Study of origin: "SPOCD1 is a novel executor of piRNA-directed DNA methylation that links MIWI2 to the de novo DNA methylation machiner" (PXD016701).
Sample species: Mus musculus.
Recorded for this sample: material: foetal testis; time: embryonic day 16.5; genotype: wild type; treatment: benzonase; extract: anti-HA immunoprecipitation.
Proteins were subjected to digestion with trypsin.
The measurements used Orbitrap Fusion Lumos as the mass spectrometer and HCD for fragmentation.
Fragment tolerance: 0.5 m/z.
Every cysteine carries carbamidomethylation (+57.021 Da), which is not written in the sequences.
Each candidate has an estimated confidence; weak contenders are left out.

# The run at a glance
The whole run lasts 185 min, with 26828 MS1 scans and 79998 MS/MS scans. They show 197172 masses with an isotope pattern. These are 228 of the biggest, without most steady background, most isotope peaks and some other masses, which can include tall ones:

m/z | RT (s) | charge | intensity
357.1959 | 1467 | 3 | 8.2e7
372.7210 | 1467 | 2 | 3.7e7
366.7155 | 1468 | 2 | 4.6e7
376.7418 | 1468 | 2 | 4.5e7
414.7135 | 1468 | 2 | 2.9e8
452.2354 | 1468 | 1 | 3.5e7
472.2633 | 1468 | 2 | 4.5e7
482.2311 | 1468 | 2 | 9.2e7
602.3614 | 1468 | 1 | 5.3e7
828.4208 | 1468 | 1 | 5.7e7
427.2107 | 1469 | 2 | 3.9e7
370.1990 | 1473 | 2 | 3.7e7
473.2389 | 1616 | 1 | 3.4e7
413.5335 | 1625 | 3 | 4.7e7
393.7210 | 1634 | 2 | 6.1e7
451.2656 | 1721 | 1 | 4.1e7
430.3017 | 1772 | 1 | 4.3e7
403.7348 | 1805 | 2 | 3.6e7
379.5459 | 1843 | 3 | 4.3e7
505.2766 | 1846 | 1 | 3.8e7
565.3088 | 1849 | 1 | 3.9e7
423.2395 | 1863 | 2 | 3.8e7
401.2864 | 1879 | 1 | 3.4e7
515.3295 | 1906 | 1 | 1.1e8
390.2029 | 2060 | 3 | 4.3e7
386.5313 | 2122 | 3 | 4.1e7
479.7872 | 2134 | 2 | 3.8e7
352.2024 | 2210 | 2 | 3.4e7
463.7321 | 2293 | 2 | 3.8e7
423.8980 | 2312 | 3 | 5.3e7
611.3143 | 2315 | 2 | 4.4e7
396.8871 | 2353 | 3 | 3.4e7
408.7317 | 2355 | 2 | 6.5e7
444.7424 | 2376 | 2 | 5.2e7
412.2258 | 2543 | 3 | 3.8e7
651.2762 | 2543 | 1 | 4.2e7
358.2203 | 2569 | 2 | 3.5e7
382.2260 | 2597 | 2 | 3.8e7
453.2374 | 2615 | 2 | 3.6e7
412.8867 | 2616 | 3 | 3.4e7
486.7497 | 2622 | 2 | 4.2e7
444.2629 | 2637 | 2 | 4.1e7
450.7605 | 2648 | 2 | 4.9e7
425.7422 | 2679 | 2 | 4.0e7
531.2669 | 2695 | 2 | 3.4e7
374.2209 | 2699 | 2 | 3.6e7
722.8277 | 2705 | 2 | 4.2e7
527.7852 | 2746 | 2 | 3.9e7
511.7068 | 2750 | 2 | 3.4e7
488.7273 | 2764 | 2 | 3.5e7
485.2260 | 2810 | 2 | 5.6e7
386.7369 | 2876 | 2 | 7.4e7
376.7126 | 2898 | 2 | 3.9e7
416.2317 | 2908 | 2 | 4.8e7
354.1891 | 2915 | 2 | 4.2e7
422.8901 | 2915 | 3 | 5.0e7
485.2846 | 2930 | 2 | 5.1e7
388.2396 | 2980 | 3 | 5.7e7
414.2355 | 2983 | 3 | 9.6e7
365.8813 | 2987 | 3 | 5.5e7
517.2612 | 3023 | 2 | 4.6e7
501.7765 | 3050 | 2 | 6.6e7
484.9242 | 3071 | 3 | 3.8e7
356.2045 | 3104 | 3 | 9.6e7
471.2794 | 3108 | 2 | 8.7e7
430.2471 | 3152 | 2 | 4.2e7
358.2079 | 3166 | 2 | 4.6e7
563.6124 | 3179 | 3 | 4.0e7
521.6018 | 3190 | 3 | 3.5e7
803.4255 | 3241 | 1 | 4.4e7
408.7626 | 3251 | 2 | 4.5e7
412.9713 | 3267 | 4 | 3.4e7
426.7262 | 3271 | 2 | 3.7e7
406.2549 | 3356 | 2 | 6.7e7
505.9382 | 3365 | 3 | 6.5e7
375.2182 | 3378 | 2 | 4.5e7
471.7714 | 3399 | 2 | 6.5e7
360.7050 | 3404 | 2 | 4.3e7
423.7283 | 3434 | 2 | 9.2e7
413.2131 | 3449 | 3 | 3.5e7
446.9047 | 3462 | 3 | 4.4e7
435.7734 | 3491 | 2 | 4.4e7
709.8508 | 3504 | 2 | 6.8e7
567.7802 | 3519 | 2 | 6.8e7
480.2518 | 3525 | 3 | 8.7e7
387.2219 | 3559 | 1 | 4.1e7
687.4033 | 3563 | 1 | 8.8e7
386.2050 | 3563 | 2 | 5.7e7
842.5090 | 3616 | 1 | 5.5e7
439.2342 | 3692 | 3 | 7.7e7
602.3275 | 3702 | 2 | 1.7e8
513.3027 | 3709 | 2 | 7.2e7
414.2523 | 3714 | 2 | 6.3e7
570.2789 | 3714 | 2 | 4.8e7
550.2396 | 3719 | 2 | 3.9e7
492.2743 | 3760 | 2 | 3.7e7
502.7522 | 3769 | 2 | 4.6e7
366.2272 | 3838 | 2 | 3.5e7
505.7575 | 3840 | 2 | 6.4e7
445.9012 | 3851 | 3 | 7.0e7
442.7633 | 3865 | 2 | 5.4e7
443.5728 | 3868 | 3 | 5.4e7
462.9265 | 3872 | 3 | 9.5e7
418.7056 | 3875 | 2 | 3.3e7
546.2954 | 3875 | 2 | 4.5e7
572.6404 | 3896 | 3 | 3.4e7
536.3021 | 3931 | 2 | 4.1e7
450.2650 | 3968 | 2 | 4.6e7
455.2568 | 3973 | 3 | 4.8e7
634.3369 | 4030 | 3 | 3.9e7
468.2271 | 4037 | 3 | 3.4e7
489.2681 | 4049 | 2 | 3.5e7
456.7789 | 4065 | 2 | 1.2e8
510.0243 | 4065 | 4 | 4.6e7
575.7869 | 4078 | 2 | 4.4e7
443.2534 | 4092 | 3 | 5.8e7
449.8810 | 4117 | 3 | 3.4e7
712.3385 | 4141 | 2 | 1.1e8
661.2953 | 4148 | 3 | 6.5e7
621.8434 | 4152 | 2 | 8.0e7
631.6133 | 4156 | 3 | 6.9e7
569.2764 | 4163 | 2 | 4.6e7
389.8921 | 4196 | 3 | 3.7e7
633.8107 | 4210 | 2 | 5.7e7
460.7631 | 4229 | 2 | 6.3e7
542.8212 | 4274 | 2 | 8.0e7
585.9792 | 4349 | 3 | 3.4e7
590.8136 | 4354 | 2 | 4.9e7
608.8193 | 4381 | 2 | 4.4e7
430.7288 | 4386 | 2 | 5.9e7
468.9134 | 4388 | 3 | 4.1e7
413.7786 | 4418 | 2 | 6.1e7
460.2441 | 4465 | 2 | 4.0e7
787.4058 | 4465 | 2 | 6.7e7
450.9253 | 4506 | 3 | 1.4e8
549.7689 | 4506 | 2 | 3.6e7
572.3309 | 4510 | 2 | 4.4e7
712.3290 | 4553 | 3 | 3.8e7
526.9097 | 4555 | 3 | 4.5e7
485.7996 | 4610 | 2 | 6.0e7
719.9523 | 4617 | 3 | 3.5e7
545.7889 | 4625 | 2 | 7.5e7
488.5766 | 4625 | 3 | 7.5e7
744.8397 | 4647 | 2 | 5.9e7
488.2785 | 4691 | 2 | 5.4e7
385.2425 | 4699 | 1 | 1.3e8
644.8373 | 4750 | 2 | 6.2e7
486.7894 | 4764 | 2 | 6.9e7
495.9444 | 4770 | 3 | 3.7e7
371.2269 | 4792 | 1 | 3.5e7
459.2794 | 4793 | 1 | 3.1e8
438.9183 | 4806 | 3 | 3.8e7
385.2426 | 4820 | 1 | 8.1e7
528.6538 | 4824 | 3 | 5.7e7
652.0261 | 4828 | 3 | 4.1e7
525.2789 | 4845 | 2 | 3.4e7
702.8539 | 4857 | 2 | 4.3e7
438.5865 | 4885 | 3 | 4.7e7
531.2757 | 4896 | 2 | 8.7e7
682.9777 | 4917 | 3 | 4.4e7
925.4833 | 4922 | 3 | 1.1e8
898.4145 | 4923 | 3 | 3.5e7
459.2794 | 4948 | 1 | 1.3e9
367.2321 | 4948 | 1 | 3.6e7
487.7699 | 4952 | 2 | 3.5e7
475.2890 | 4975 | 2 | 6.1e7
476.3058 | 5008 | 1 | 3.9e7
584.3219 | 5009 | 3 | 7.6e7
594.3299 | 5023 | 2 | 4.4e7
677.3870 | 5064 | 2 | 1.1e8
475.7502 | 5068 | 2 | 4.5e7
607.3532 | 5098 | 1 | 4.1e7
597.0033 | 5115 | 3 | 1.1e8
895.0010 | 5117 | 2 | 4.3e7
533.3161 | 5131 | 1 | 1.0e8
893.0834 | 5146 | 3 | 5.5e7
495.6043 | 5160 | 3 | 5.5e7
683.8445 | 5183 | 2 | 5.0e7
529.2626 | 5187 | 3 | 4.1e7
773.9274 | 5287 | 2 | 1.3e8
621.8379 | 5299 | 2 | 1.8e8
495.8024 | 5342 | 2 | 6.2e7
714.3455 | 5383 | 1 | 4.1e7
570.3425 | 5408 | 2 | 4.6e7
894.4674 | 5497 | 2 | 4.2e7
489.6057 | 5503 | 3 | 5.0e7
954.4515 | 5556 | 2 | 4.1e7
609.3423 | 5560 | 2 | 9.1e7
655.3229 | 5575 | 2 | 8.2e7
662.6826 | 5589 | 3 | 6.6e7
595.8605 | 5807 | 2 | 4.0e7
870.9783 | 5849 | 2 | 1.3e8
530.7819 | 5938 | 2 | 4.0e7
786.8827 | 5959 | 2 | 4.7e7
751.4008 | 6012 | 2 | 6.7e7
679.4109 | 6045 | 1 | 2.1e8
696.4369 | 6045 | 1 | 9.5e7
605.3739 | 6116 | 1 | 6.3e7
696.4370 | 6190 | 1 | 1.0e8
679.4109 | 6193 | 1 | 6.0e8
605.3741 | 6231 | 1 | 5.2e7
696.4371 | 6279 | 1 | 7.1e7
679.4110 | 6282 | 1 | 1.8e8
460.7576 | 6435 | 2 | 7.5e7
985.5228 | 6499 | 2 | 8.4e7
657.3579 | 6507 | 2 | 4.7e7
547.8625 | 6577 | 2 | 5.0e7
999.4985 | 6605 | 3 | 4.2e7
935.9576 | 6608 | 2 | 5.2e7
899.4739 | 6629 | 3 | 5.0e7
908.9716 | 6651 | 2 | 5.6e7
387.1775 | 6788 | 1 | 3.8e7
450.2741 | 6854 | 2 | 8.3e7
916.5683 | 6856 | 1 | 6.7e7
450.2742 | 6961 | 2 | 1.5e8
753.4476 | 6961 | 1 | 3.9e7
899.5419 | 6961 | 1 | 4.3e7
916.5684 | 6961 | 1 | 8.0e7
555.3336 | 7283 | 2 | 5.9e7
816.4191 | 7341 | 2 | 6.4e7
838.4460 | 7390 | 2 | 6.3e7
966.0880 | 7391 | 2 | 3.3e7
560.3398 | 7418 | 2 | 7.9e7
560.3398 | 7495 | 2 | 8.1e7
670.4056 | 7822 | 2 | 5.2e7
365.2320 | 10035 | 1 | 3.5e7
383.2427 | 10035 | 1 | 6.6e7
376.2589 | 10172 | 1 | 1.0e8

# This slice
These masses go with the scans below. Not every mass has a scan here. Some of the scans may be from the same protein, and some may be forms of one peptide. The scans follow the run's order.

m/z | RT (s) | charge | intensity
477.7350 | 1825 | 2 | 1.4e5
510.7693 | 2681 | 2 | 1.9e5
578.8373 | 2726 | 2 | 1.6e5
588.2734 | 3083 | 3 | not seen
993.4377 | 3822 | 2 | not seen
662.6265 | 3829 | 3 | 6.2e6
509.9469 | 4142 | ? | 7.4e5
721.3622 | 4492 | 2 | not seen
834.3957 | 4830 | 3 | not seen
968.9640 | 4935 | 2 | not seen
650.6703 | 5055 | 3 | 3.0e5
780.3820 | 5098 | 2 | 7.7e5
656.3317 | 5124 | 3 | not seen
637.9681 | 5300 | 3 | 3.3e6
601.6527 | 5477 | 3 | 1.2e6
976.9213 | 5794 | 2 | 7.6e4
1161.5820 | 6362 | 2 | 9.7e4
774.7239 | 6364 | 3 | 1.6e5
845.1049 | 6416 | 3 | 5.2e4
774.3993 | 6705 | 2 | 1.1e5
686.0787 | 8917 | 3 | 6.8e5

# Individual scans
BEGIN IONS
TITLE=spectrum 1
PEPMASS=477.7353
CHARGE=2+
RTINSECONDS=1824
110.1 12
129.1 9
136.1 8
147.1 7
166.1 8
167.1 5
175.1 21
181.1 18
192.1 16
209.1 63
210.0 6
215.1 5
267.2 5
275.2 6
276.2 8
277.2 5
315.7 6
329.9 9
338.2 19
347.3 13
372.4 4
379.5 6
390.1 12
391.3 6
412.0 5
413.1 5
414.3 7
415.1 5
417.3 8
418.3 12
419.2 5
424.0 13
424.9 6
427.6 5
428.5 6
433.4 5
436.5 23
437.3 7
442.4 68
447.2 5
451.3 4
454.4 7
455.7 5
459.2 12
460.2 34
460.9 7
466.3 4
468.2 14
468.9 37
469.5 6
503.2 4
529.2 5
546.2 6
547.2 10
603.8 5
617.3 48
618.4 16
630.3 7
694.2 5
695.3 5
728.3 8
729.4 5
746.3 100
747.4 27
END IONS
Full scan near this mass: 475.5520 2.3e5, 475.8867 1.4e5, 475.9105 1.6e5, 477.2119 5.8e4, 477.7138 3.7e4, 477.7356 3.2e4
Assignment: AHEAELER
Confidence: high
From: Rho GTPase-activating protein 10 (Arhgap10, Q6Y5D8)
Assigned peaks: 110.1 = imm. H | 175.1 = y1 | 181.1 = a2 | 192.1 = b2-NH3 | 209.1 = b2 | 338.2 = b3 | 417.3 = y3 | 442.4 = y7++ | 468.9 = prec-H2O++ | 529.2 = y4-NH3 | 546.2 = y4 | 617.3 = y5 | 618.4 = y5 iso1 | 728.3 = y6-H2O | 746.3 = y6 | 747.4 = y6 iso1

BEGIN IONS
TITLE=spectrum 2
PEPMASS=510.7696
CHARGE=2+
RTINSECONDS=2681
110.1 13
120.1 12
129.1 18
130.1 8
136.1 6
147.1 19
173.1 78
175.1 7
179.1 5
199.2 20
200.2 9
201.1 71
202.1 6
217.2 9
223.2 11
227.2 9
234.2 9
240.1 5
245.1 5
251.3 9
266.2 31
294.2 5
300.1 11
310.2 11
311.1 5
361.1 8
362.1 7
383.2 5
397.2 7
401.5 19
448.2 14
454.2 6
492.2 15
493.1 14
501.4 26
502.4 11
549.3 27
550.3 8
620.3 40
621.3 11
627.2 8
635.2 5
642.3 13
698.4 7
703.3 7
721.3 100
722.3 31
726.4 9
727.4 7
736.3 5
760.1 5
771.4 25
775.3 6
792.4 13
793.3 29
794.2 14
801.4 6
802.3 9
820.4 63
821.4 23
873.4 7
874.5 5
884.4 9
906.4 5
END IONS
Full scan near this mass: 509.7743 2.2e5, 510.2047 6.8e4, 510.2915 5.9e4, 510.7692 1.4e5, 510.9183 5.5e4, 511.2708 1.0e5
Assignment: SLVTATSGER
Confidence: high
From: DNA-dependent protein kinase catalytic subunit (Prkdc, P97313)
Assigned peaks: 173.1 = a2 | 175.1 = y1 | 201.1 = b2 | 266.2 = y5-H2O++ | 300.1 = b3 | 361.1 = y3 | 383.2 = b4-H2O | 448.2 = y4 | 454.2 = b5-H2O | 549.3 = y5 | 550.3 = y5 iso1 | 620.3 = y6 | 621.3 = y6 iso1 | 642.3 = b7-H2O | 703.3 = y7-H2O | 721.3 = y7 | 722.3 = y7 iso1 | 820.4 = y8 | 821.4 = y8 iso1

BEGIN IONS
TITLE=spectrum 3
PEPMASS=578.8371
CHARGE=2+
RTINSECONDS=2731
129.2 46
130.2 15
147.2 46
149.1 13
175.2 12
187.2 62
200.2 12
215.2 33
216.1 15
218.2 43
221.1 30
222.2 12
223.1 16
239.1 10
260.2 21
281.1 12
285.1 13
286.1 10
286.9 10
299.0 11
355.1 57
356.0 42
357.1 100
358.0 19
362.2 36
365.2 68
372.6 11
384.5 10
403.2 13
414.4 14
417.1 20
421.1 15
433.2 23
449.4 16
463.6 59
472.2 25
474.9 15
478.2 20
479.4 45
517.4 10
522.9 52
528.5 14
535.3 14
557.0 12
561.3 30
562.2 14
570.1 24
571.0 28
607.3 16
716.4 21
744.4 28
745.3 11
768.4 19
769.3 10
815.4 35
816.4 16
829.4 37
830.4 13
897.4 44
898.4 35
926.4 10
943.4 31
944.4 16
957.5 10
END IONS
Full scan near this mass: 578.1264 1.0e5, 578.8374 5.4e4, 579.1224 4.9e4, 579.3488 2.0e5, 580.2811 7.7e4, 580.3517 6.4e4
Assignment: KDLGNLQQLK
Confidence: medium
From: E3 ubiquitin ligase TRIM40 (Trim40, Q3UWA4), if the peptide is right
Assigned peaks: 129.2 = y1-H2O | 147.2 = y1 | 260.2 = y2 | 357.1 = b3 | 358.0 = b3 iso1 | 414.4 = b4 | 570.1 = prec-H2O++ | 897.4 = b8

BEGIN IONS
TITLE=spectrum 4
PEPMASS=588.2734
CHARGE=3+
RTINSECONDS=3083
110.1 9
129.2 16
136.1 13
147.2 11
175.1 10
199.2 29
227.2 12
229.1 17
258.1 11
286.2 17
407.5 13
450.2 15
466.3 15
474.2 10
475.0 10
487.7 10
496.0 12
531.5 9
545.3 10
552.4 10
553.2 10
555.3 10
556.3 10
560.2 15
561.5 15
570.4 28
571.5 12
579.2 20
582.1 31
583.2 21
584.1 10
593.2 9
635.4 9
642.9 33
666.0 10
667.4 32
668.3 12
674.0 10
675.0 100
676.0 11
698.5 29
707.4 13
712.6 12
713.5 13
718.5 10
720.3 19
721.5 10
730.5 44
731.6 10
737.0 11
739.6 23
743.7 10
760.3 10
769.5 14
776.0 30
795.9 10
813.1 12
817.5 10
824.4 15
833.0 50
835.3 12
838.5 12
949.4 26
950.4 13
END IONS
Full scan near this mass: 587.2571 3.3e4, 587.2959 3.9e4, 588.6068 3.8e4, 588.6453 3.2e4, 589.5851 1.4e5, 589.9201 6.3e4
Assignment: DGIEPM[+15.9949]WEDEKNKR
Confidence: high
From: Eukaryotic translation initiation factor 4E (Eif4e, P63073)
Assigned peaks: 175.1 = y1 | 258.1 = a3 | 286.2 = b3 | 545.3 = y4 or b9++ | 582.1 = prec-H2O+++ | 674.0 = b11++ | 675.0 = y10++ | 730.5 = y11-H2O++ or b12++ | 739.6 = y11++ | 795.9 = y12++ | 824.4 = y13++

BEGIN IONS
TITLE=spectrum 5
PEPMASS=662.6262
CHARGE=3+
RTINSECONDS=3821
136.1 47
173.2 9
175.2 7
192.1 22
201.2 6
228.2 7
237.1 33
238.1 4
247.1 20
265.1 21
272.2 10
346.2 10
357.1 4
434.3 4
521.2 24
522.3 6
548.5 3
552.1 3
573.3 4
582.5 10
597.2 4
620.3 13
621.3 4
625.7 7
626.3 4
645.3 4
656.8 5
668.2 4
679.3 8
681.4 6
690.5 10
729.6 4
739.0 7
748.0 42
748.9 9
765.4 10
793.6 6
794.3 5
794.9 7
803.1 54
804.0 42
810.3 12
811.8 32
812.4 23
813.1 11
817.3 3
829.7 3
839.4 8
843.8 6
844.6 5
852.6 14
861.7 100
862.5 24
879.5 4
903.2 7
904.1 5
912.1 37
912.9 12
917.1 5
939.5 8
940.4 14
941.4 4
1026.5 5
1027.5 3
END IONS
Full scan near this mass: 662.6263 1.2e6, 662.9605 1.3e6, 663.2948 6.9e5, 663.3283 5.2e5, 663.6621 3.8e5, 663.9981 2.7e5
Assignment: YTVQDESHSEW[+3.9949]VSCVR
Confidence: fairly high
From: Small ribosomal subunit protein RACK1 (Rack1, P68040)
Assigned peaks: 136.1 = imm. Y | 175.2 = y1 | 237.1 = a2 | 247.1 = b2-H2O | 265.1 = b2 | 346.2 = b3-H2O | 434.3 = y3 | 521.2 = y4 | 522.3 = y4 iso1 | 582.5 = y9++ | 620.3 = y5 | 621.3 = y5 iso1 | 625.7 = y10++ | 690.5 = y11++ | 748.0 = y12++ | 810.3 = y6 | 811.8 = y13++ | 852.6 = y14-H2O++ | 861.7 = y14++ | 912.1 = y15++ | 939.5 = y7 | 1026.5 = y8 | 1027.5 = y8 iso1

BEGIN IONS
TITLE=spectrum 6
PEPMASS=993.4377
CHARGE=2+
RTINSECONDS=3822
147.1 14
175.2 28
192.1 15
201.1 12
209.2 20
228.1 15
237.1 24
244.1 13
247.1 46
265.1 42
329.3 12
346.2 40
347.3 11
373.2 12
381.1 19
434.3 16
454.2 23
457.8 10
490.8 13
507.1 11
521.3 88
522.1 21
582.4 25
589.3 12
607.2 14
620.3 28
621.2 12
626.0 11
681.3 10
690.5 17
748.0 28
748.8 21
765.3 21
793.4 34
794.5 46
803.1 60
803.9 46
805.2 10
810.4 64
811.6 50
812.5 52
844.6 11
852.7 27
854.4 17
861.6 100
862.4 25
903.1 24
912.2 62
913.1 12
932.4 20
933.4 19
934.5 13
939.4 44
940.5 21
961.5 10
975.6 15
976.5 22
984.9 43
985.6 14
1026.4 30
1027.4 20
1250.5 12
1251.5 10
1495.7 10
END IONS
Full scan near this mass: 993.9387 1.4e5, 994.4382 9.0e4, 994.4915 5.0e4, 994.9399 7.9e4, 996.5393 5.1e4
The same neutral mass as scan 5, at another charge and at about the same time. The peaks in common include that scan's y7, y8, y9++, y10++, y11++, y12++, y14++ and y15++.
Assignment: YTVQDESHSEW[+3.9949]VSCVR
Confidence: fairly high
From: Small ribosomal subunit protein RACK1 (Rack1, P68040)
Assigned peaks: 175.2 = y1 | 237.1 = a2 | 247.1 = b2-H2O | 265.1 = b2 | 346.2 = b3-H2O | 434.3 = y3 | 521.3 = y4 | 522.1 = y4 iso1 | 582.4 = y9++ | 589.3 = b5-H2O | 607.2 = b5 | 620.3 = y5 | 621.2 = y5 iso1 | 626.0 = y10++ | 681.3 = y11-H2O++ | 690.5 = y11++ | 748.0 = y12++ | 810.4 = y6 | 861.6 = y14++ | 912.2 = y15++ | 932.4 = a8 | 939.4 = y7 | 940.5 = y7 iso1 | 1026.4 = y8 | 1027.4 = y8 iso1 | 1250.5 = y10 | 1251.5 = y10 iso1

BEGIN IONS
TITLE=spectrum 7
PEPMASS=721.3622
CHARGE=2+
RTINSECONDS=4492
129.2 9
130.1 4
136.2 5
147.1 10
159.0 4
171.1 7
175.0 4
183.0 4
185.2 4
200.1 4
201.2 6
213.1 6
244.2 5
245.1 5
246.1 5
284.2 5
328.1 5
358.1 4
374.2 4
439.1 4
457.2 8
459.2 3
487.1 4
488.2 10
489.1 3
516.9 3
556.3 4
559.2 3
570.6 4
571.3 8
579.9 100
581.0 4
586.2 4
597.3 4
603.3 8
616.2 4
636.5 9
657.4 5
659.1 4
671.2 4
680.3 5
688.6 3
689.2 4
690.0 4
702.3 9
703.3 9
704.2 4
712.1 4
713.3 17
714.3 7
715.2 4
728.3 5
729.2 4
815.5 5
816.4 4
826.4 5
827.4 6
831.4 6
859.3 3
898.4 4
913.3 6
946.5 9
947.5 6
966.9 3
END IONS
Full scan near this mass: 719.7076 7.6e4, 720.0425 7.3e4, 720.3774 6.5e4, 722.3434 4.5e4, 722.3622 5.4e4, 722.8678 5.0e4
Assignment: LGLPDDEVDNQVK
Confidence: high
From: DNA-dependent protein kinase catalytic subunit (Prkdc, P97313)
Assigned peaks: 129.2 = y1-H2O | 147.1 = y1 | 171.1 = b2 | 246.1 = y2 | 284.2 = b3 | 374.2 = y3 | 488.2 = y4 | 489.1 = y4 iso1 | 579.9 = y10++ | 603.3 = y5 | 636.5 = y11++ | 702.3 = y6 | 713.3 = prec-NH3++ | 831.4 = y7 | 946.5 = y8 | 947.5 = y8 iso1

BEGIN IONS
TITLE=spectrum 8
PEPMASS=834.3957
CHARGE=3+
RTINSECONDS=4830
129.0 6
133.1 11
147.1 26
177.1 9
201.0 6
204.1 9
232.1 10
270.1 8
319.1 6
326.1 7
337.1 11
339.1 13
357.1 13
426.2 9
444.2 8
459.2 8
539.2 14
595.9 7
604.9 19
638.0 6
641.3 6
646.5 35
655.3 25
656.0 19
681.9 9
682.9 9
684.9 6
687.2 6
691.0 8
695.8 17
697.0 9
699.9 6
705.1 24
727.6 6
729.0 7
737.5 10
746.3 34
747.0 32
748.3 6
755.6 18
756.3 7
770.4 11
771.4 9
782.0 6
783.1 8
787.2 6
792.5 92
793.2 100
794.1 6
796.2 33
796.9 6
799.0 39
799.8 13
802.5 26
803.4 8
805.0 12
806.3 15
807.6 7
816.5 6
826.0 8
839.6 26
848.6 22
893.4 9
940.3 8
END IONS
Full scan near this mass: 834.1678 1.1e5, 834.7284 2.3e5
Assignment: TNHIGHTGYLNTVTVSPDGSLCAS
Confidence: fairly high
From: Small ribosomal subunit protein RACK1 (Rack1, P68040)
Assigned peaks: 177.1 = y2 | 319.1 = y3-H2O | 337.1 = y3 | 604.9 = b11++ | 646.5 = b12-H2O++ | 655.3 = b12++ | 705.1 = b13++ | 746.3 = b14-H2O++ | 755.6 = b14++ | 796.2 = b15-H2O++ | 805.0 = b15++ | 806.3 = y8 | 839.6 = b16-H2O++ | 848.6 = b16++ | 893.4 = y9

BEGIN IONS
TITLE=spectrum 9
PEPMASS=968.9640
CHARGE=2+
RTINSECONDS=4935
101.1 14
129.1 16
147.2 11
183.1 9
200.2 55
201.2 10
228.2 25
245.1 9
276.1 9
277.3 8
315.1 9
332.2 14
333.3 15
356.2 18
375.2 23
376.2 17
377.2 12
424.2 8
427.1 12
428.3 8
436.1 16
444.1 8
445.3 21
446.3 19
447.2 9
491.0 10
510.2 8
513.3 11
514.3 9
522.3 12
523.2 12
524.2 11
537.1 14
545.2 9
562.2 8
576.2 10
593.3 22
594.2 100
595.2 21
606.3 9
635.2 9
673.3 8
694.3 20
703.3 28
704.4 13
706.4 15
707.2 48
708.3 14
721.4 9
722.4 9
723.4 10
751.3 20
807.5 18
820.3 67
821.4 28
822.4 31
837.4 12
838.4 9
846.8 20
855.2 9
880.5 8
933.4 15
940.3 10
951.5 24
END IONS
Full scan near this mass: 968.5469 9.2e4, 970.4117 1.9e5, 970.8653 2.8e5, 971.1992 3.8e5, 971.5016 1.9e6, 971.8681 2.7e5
Assignment: NIQASCDQSILLGTTCR
Confidence: high
From: DNA-dependent protein kinase catalytic subunit (Prkdc, P97313)
Assigned peaks: 200.2 = a2 | 228.2 = b2 | 356.2 = b3 | 427.1 = b4 | 436.1 = y3 | 537.1 = y4 | 576.2 = y5-H2O | 594.2 = y5 | 595.2 = y5 iso1 | 707.2 = y6 | 708.3 = y6 iso1 | 820.3 = y7 | 821.4 = y7 iso1 | 933.4 = y8

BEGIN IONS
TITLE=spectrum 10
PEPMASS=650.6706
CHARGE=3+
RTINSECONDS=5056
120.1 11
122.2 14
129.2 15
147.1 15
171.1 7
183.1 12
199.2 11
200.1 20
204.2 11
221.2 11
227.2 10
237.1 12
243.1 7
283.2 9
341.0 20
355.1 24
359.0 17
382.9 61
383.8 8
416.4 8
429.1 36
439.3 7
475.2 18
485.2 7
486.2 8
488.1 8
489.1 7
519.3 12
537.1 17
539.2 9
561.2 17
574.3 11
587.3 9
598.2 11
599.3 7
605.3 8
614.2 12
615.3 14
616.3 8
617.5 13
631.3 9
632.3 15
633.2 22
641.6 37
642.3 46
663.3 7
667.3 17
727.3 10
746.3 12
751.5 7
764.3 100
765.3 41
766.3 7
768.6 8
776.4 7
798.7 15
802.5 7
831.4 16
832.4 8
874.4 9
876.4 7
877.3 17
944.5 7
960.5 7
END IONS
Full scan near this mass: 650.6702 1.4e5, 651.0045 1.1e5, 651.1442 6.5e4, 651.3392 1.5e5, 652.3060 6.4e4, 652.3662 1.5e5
Assignment: AQFLKNELEIPGQYDGK
Confidence: high
From: DNA-dependent protein kinase catalytic subunit (Prkdc, P97313)
Assigned peaks: 120.1 = imm. F | 147.1 = y1 | 183.1 = b2-NH3 | 200.1 = b2 | 204.2 = y2 | 382.9 = y7++ | 416.4 = b7++ | 439.3 = y8++ | 642.3 = b11++ | 667.3 = y6 | 746.3 = y7-H2O or y13++ | 764.3 = y7 | 765.3 = y7 iso1 | 802.5 = y14++ | 831.4 = b7 | 832.4 = b7 iso1 | 874.4 = b15++ | 877.3 = y8 | 944.5 = b8

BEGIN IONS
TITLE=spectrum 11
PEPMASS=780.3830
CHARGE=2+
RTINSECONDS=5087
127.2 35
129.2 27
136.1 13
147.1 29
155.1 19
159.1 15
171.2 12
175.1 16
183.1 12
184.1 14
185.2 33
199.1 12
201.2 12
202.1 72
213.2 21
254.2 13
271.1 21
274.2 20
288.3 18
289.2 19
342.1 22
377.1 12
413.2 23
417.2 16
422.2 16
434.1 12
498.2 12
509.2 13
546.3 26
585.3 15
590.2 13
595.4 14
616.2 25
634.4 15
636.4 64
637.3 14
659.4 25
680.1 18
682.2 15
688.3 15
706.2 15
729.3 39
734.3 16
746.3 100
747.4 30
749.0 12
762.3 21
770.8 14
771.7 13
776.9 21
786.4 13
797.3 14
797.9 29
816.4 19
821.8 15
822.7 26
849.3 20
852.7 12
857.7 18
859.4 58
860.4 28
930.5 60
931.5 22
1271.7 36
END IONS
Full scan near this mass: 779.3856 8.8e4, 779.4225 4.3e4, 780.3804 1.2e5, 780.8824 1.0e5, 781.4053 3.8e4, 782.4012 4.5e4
Assignment: NSSPDEALSLEEIR
Confidence: high
From: DNA-dependent protein kinase catalytic subunit (Prkdc, P97313)
Assigned peaks: 175.1 = y1 | 184.1 = b2-H2O | 185.2 = b2-NH3 | 202.1 = b2 | 271.1 = b3-H2O or y2-NH3 | 288.3 = y2 | 289.2 = b3 | 417.2 = y3 | 546.3 = y4 | 636.4 = y11++ | 659.4 = y5 | 680.1 = y12++ | 729.3 = y6-NH3 | 746.3 = y6 | 747.4 = y6 iso1 | 797.3 = b8-NH3 | 859.4 = y7 | 860.4 = y7 iso1 | 930.5 = y8 | 931.5 = y8 iso1 | 1271.7 = y11

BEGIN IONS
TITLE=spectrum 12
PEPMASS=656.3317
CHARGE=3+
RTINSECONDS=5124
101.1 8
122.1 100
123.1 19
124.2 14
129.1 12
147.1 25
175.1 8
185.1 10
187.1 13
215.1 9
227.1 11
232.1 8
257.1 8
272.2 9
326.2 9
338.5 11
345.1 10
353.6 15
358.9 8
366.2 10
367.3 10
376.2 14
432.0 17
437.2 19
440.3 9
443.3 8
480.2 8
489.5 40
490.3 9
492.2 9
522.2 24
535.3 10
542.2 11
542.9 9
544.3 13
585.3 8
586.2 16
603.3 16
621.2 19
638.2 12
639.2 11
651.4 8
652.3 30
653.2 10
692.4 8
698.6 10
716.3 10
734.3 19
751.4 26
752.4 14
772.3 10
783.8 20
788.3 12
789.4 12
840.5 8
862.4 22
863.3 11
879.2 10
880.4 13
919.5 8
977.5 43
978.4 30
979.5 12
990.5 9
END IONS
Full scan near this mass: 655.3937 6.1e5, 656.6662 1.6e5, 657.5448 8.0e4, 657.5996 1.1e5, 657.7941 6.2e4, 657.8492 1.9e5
Assignment: LDHAPSLQQPEVCFIGR
Confidence: high
From: GTP-binding protein 8 (Gtpbp8, Q9CY28)
Assigned peaks: 175.1 = y1 | 215.1 = y2-NH3 | 232.1 = y2 | 345.1 = y3 | 366.2 = b3 | 376.2 = y6++ | 437.2 = b4 | 480.2 = y8-H2O++ | 489.5 = y8++ | 492.2 = y4 | 535.3 = b10-H2O++ | 544.3 = b10++ or y9-H2O++ | 621.2 = b6 | 652.3 = y5 | 653.2 = y5 iso1 | 716.3 = b7-H2O | 734.3 = b7 | 751.4 = y6 | 752.4 = y6 iso1 | 862.4 = b8 | 880.4 = y7 | 977.5 = y8 | 978.4 = y8 iso1 | 990.5 = b9

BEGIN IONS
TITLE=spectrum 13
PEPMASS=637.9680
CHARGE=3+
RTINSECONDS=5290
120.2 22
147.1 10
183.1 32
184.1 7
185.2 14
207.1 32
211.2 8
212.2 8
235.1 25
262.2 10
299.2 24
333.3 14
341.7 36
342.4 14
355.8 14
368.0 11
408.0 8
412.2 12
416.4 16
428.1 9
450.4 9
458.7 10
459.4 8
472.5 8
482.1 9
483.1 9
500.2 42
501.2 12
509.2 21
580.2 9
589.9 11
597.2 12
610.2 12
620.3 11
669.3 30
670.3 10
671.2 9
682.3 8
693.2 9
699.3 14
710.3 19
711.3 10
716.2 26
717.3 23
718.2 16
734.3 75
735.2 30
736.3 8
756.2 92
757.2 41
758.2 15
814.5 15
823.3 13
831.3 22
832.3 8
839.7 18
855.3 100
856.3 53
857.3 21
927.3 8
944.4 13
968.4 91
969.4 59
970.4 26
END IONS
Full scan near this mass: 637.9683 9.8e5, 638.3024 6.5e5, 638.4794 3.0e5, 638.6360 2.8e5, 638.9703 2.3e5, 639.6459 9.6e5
Assignment: FSPNSSNPIIVSCGW[+3.9949]DK
Confidence: fairly high
From: Small ribosomal subunit protein RACK1 (Rack1, P68040)
Assigned peaks: 147.1 = y1 | 207.1 = a2 | 235.1 = b2 | 262.2 = y2 | 416.4 = b8++ | 428.1 = b4-H2O or y7++ | 509.2 = y4 | 589.9 = y10++ | 620.3 = b6 | 669.3 = y5 | 670.3 = y5 iso1 | 716.2 = b7-H2O | 734.3 = b7 | 735.2 = b7 iso1 | 756.2 = y6 | 757.2 = y6 iso1 | 831.3 = b8 | 832.3 = b8 iso1 | 855.3 = y7 | 856.3 = y7 iso1 | 944.4 = b9 | 968.4 = y8 | 969.4 = y8 iso1

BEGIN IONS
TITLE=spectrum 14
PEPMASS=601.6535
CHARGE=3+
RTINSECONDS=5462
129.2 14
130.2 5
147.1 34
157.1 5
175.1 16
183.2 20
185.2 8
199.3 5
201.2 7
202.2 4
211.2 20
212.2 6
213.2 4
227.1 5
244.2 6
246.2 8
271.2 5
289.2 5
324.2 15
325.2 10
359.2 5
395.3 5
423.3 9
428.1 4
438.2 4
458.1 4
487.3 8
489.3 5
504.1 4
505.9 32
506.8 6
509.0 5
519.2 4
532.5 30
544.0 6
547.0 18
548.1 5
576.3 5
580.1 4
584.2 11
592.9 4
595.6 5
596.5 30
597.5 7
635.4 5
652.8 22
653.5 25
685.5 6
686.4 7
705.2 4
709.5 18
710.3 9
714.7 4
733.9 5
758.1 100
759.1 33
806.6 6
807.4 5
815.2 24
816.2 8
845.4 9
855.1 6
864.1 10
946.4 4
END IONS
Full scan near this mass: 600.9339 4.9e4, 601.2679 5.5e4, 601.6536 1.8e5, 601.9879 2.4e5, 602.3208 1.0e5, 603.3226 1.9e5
Assignment: SSNPIIVSCGWDKLVK
Confidence: high
From: Small ribosomal subunit protein RACK1 (Rack1, P68040)
Assigned peaks: 129.2 = y1-H2O | 147.1 = y1 | 157.1 = b2-H2O | 175.1 = b2 | 246.2 = y2 | 271.2 = b3-H2O | 289.2 = b3 | 359.2 = y3 | 423.3 = y7++ | 487.3 = y4 | 505.9 = y13+++ | 547.0 = y9++ | 584.2 = a6 or y5-H2O | 596.5 = y10++ | 652.8 = y11++ | 709.5 = y12++ | 758.1 = y13++ | 815.2 = y14++ | 845.4 = y7

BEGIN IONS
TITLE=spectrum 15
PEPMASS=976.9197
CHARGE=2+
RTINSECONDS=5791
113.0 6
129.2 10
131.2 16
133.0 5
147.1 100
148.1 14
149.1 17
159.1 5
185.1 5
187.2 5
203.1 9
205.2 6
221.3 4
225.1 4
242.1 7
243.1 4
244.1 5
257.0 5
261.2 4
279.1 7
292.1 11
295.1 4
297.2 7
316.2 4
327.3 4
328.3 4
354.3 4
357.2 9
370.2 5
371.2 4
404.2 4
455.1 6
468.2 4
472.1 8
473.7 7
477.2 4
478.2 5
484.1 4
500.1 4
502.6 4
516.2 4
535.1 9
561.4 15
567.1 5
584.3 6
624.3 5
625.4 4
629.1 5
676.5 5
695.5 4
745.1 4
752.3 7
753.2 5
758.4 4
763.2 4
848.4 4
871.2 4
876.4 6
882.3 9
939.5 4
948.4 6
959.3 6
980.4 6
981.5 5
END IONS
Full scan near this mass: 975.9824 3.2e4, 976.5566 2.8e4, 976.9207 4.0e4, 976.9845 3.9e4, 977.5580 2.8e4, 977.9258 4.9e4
Assignment: MCNELDLENSADWEVK
Confidence: high
From: Rho GTPase-activating protein 10 (Arhgap10, Q6Y5D8)
Assigned peaks: 129.2 = y1-H2O | 147.1 = y1 | 159.1 = imm. W | 292.1 = b2 | 357.2 = y3-H2O | 535.1 = b4 | 561.4 = y4 | 763.2 = b6 | 848.4 = a7 | 876.4 = b7 | 948.4 = y8

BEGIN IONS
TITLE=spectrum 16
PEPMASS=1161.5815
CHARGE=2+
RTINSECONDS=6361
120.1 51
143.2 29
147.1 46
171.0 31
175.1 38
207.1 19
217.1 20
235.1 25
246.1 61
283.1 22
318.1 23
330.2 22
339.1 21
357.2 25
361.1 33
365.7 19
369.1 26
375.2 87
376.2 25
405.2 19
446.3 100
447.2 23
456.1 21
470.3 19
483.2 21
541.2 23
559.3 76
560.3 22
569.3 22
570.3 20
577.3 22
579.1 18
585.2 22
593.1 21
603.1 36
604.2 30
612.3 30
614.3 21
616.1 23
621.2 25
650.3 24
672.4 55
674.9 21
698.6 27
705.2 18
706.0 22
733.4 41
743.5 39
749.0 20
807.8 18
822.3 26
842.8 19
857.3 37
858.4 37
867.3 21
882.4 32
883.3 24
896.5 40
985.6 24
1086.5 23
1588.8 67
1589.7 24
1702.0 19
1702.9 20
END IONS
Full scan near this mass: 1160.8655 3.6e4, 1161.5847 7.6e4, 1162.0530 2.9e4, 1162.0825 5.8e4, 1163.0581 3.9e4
Assignment: GIFSSELGTTQDTQNALLAEAR
Confidence: high
From: DNA-dependent protein kinase catalytic subunit (Prkdc, P97313)
Assigned peaks: 120.1 = imm. F | 143.2 = a2 | 171.0 = b2 | 175.1 = y1 | 246.1 = y2 | 318.1 = b3 | 357.2 = y3-H2O | 375.2 = y3 | 376.2 = y3 iso1 | 405.2 = b4 | 446.3 = y4 | 447.2 = y4 iso1 | 541.2 = y5-H2O | 559.3 = y5 | 560.3 = y5 iso1 | 621.2 = b6 | 672.4 = y6 | 743.5 = y7 | 857.3 = y8 | 985.6 = y9 | 1086.5 = y10 | 1588.8 = y15 | 1589.7 = y15 iso1 | 1702.0 = y16 | 1702.9 = y16 iso1

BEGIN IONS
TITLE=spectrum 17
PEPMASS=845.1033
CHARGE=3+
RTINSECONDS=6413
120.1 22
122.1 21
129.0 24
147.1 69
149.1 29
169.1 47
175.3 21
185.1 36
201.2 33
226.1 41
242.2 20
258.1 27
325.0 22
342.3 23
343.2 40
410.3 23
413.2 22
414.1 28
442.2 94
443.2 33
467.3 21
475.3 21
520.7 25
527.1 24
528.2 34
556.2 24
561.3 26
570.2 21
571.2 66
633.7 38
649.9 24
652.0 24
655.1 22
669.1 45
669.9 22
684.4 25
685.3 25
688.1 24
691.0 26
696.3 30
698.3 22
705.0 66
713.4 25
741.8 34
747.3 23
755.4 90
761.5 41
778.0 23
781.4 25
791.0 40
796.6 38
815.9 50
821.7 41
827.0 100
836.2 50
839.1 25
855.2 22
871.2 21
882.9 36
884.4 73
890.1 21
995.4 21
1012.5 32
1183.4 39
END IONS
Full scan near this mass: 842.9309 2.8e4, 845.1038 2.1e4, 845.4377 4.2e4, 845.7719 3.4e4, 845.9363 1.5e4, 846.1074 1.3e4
Assignment: APQGGGGEDRELGLALQEALEPAVR
Confidence: high
From: Exosome complex component MTR3 (Exosc6, Q8BTW3)
Assigned peaks: 149.1 = b3++ | 169.1 = b2 | 442.2 = y4 | 443.2 = y4 iso1 | 571.2 = y5 | 669.1 = b14++ | 684.4 = y6 | 696.3 = b15-NH3++ or b15-H2O++ | 705.0 = b15++ | 755.4 = y7 | 761.5 = b16++ | 821.7 = y24+++ | 839.1 = prec-H2O+++ | 882.9 = y16++ | 884.4 = y8 | 890.1 = b18++ | 1012.5 = y9 | 1183.4 = y23++

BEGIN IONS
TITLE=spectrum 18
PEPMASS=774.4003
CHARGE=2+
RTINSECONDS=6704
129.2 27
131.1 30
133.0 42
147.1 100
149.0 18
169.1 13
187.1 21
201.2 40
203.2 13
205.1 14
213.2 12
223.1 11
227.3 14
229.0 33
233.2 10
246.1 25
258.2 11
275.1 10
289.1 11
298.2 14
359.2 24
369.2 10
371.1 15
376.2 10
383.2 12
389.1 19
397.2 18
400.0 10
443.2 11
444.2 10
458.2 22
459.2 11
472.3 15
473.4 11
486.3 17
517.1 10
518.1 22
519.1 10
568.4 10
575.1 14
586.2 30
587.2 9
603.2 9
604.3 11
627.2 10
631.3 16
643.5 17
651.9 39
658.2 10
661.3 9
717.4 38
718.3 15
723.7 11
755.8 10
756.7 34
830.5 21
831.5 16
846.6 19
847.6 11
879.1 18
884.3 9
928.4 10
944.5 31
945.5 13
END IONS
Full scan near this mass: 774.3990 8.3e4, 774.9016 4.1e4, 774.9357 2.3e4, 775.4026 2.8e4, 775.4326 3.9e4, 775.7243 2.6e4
Assignment: DLCNTNLMQVLVK
Confidence: high
From: DNA-dependent protein kinase catalytic subunit (Prkdc, P97313)
Assigned peaks: 147.1 = y1 | 201.2 = a2 | 229.0 = b2 | 246.1 = y2 | 359.2 = y3 | 371.1 = b3-H2O | 389.1 = b3 | 458.2 = y4 | 586.2 = b5-H2O or y5 | 717.4 = y6 | 830.5 = y7 | 944.5 = y8 | 945.5 = y8 iso1

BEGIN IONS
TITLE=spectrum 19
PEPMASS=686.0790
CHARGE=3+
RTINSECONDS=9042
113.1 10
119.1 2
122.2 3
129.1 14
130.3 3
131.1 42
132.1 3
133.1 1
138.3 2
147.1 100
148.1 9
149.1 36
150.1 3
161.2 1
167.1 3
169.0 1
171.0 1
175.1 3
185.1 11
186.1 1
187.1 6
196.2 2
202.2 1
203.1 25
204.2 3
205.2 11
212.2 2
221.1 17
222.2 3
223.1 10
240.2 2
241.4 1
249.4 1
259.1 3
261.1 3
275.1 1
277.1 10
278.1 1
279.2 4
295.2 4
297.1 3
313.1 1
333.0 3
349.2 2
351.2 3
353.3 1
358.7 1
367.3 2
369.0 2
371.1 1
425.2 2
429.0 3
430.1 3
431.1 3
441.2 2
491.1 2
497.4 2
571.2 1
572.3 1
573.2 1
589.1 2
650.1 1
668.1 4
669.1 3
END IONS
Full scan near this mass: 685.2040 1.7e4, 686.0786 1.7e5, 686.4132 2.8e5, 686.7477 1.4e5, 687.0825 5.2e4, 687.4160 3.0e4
Assignment: none found

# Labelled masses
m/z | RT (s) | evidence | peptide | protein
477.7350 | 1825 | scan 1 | AHEAELER | Arhgap10
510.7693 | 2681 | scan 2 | SLVTATSGER | Prkdc
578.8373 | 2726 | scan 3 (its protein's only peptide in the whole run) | KDLGNLQQLK (uncertain) | Trim40, if the peptide is right (rests on one peptide)
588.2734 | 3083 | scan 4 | DGIEPM[+15.9949]WEDEKNKR | Eif4e
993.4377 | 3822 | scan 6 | YTVQDESHSEW[+3.9949]VSCVR | Rack1
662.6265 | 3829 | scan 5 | YTVQDESHSEW[+3.9949]VSCVR | Rack1
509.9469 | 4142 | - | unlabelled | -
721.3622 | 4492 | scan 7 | LGLPDDEVDNQVK | Prkdc
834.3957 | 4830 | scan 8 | TNHIGHTGYLNTVTVSPDGSLCAS | Rack1
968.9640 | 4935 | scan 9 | NIQASCDQSILLGTTCR | Prkdc
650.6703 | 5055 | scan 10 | AQFLKNELEIPGQYDGK | Prkdc
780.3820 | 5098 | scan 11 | NSSPDEALSLEEIR | Prkdc
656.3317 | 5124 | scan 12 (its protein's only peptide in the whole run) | LDHAPSLQQPEVCFIGR | Gtpbp8 (rests on one peptide)
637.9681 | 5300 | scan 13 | FSPNSSNPIIVSCGW[+3.9949]DK | Rack1
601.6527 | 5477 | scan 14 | SSNPIIVSCGWDKLVK | Rack1
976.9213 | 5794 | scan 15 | MCNELDLENSADWEVK | Arhgap10
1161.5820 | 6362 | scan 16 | GIFSSELGTTQDTQNALLAEAR | Prkdc
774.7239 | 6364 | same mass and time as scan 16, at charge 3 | GIFSSELGTTQDTQNALLAEAR | Prkdc
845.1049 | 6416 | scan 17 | APQGGGGEDRELGLALQEALEPAVR | Exosc6
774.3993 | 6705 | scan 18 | DLCNTNLMQVLVK | Prkdc
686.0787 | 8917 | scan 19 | unlabelled | -

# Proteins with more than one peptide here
- Scans 1 and 15: 2 peptides of Rho GTPase-activating protein 10 (Arhgap10, Q6Y5D8). These scans cover residues 24-31 and 438-453 of its 786 residues.
- Scans 2, 7, 9, 10, 11, 16 and 18: 7 peptides of DNA-dependent protein kinase catalytic subunit (Prkdc, P97313). These scans cover residues 838-851, 868-877, 1360-1372, 2705-2717, 2942-2963, 3319-3335 and 3692-3708 of its 4128 residues.
- Scans 5, 6, 8, 13 and 14: 4 peptides of Small ribosomal subunit protein RACK1 (Rack1, P68040). These scans cover residues 140-175 and 186-209 of its 317 residues.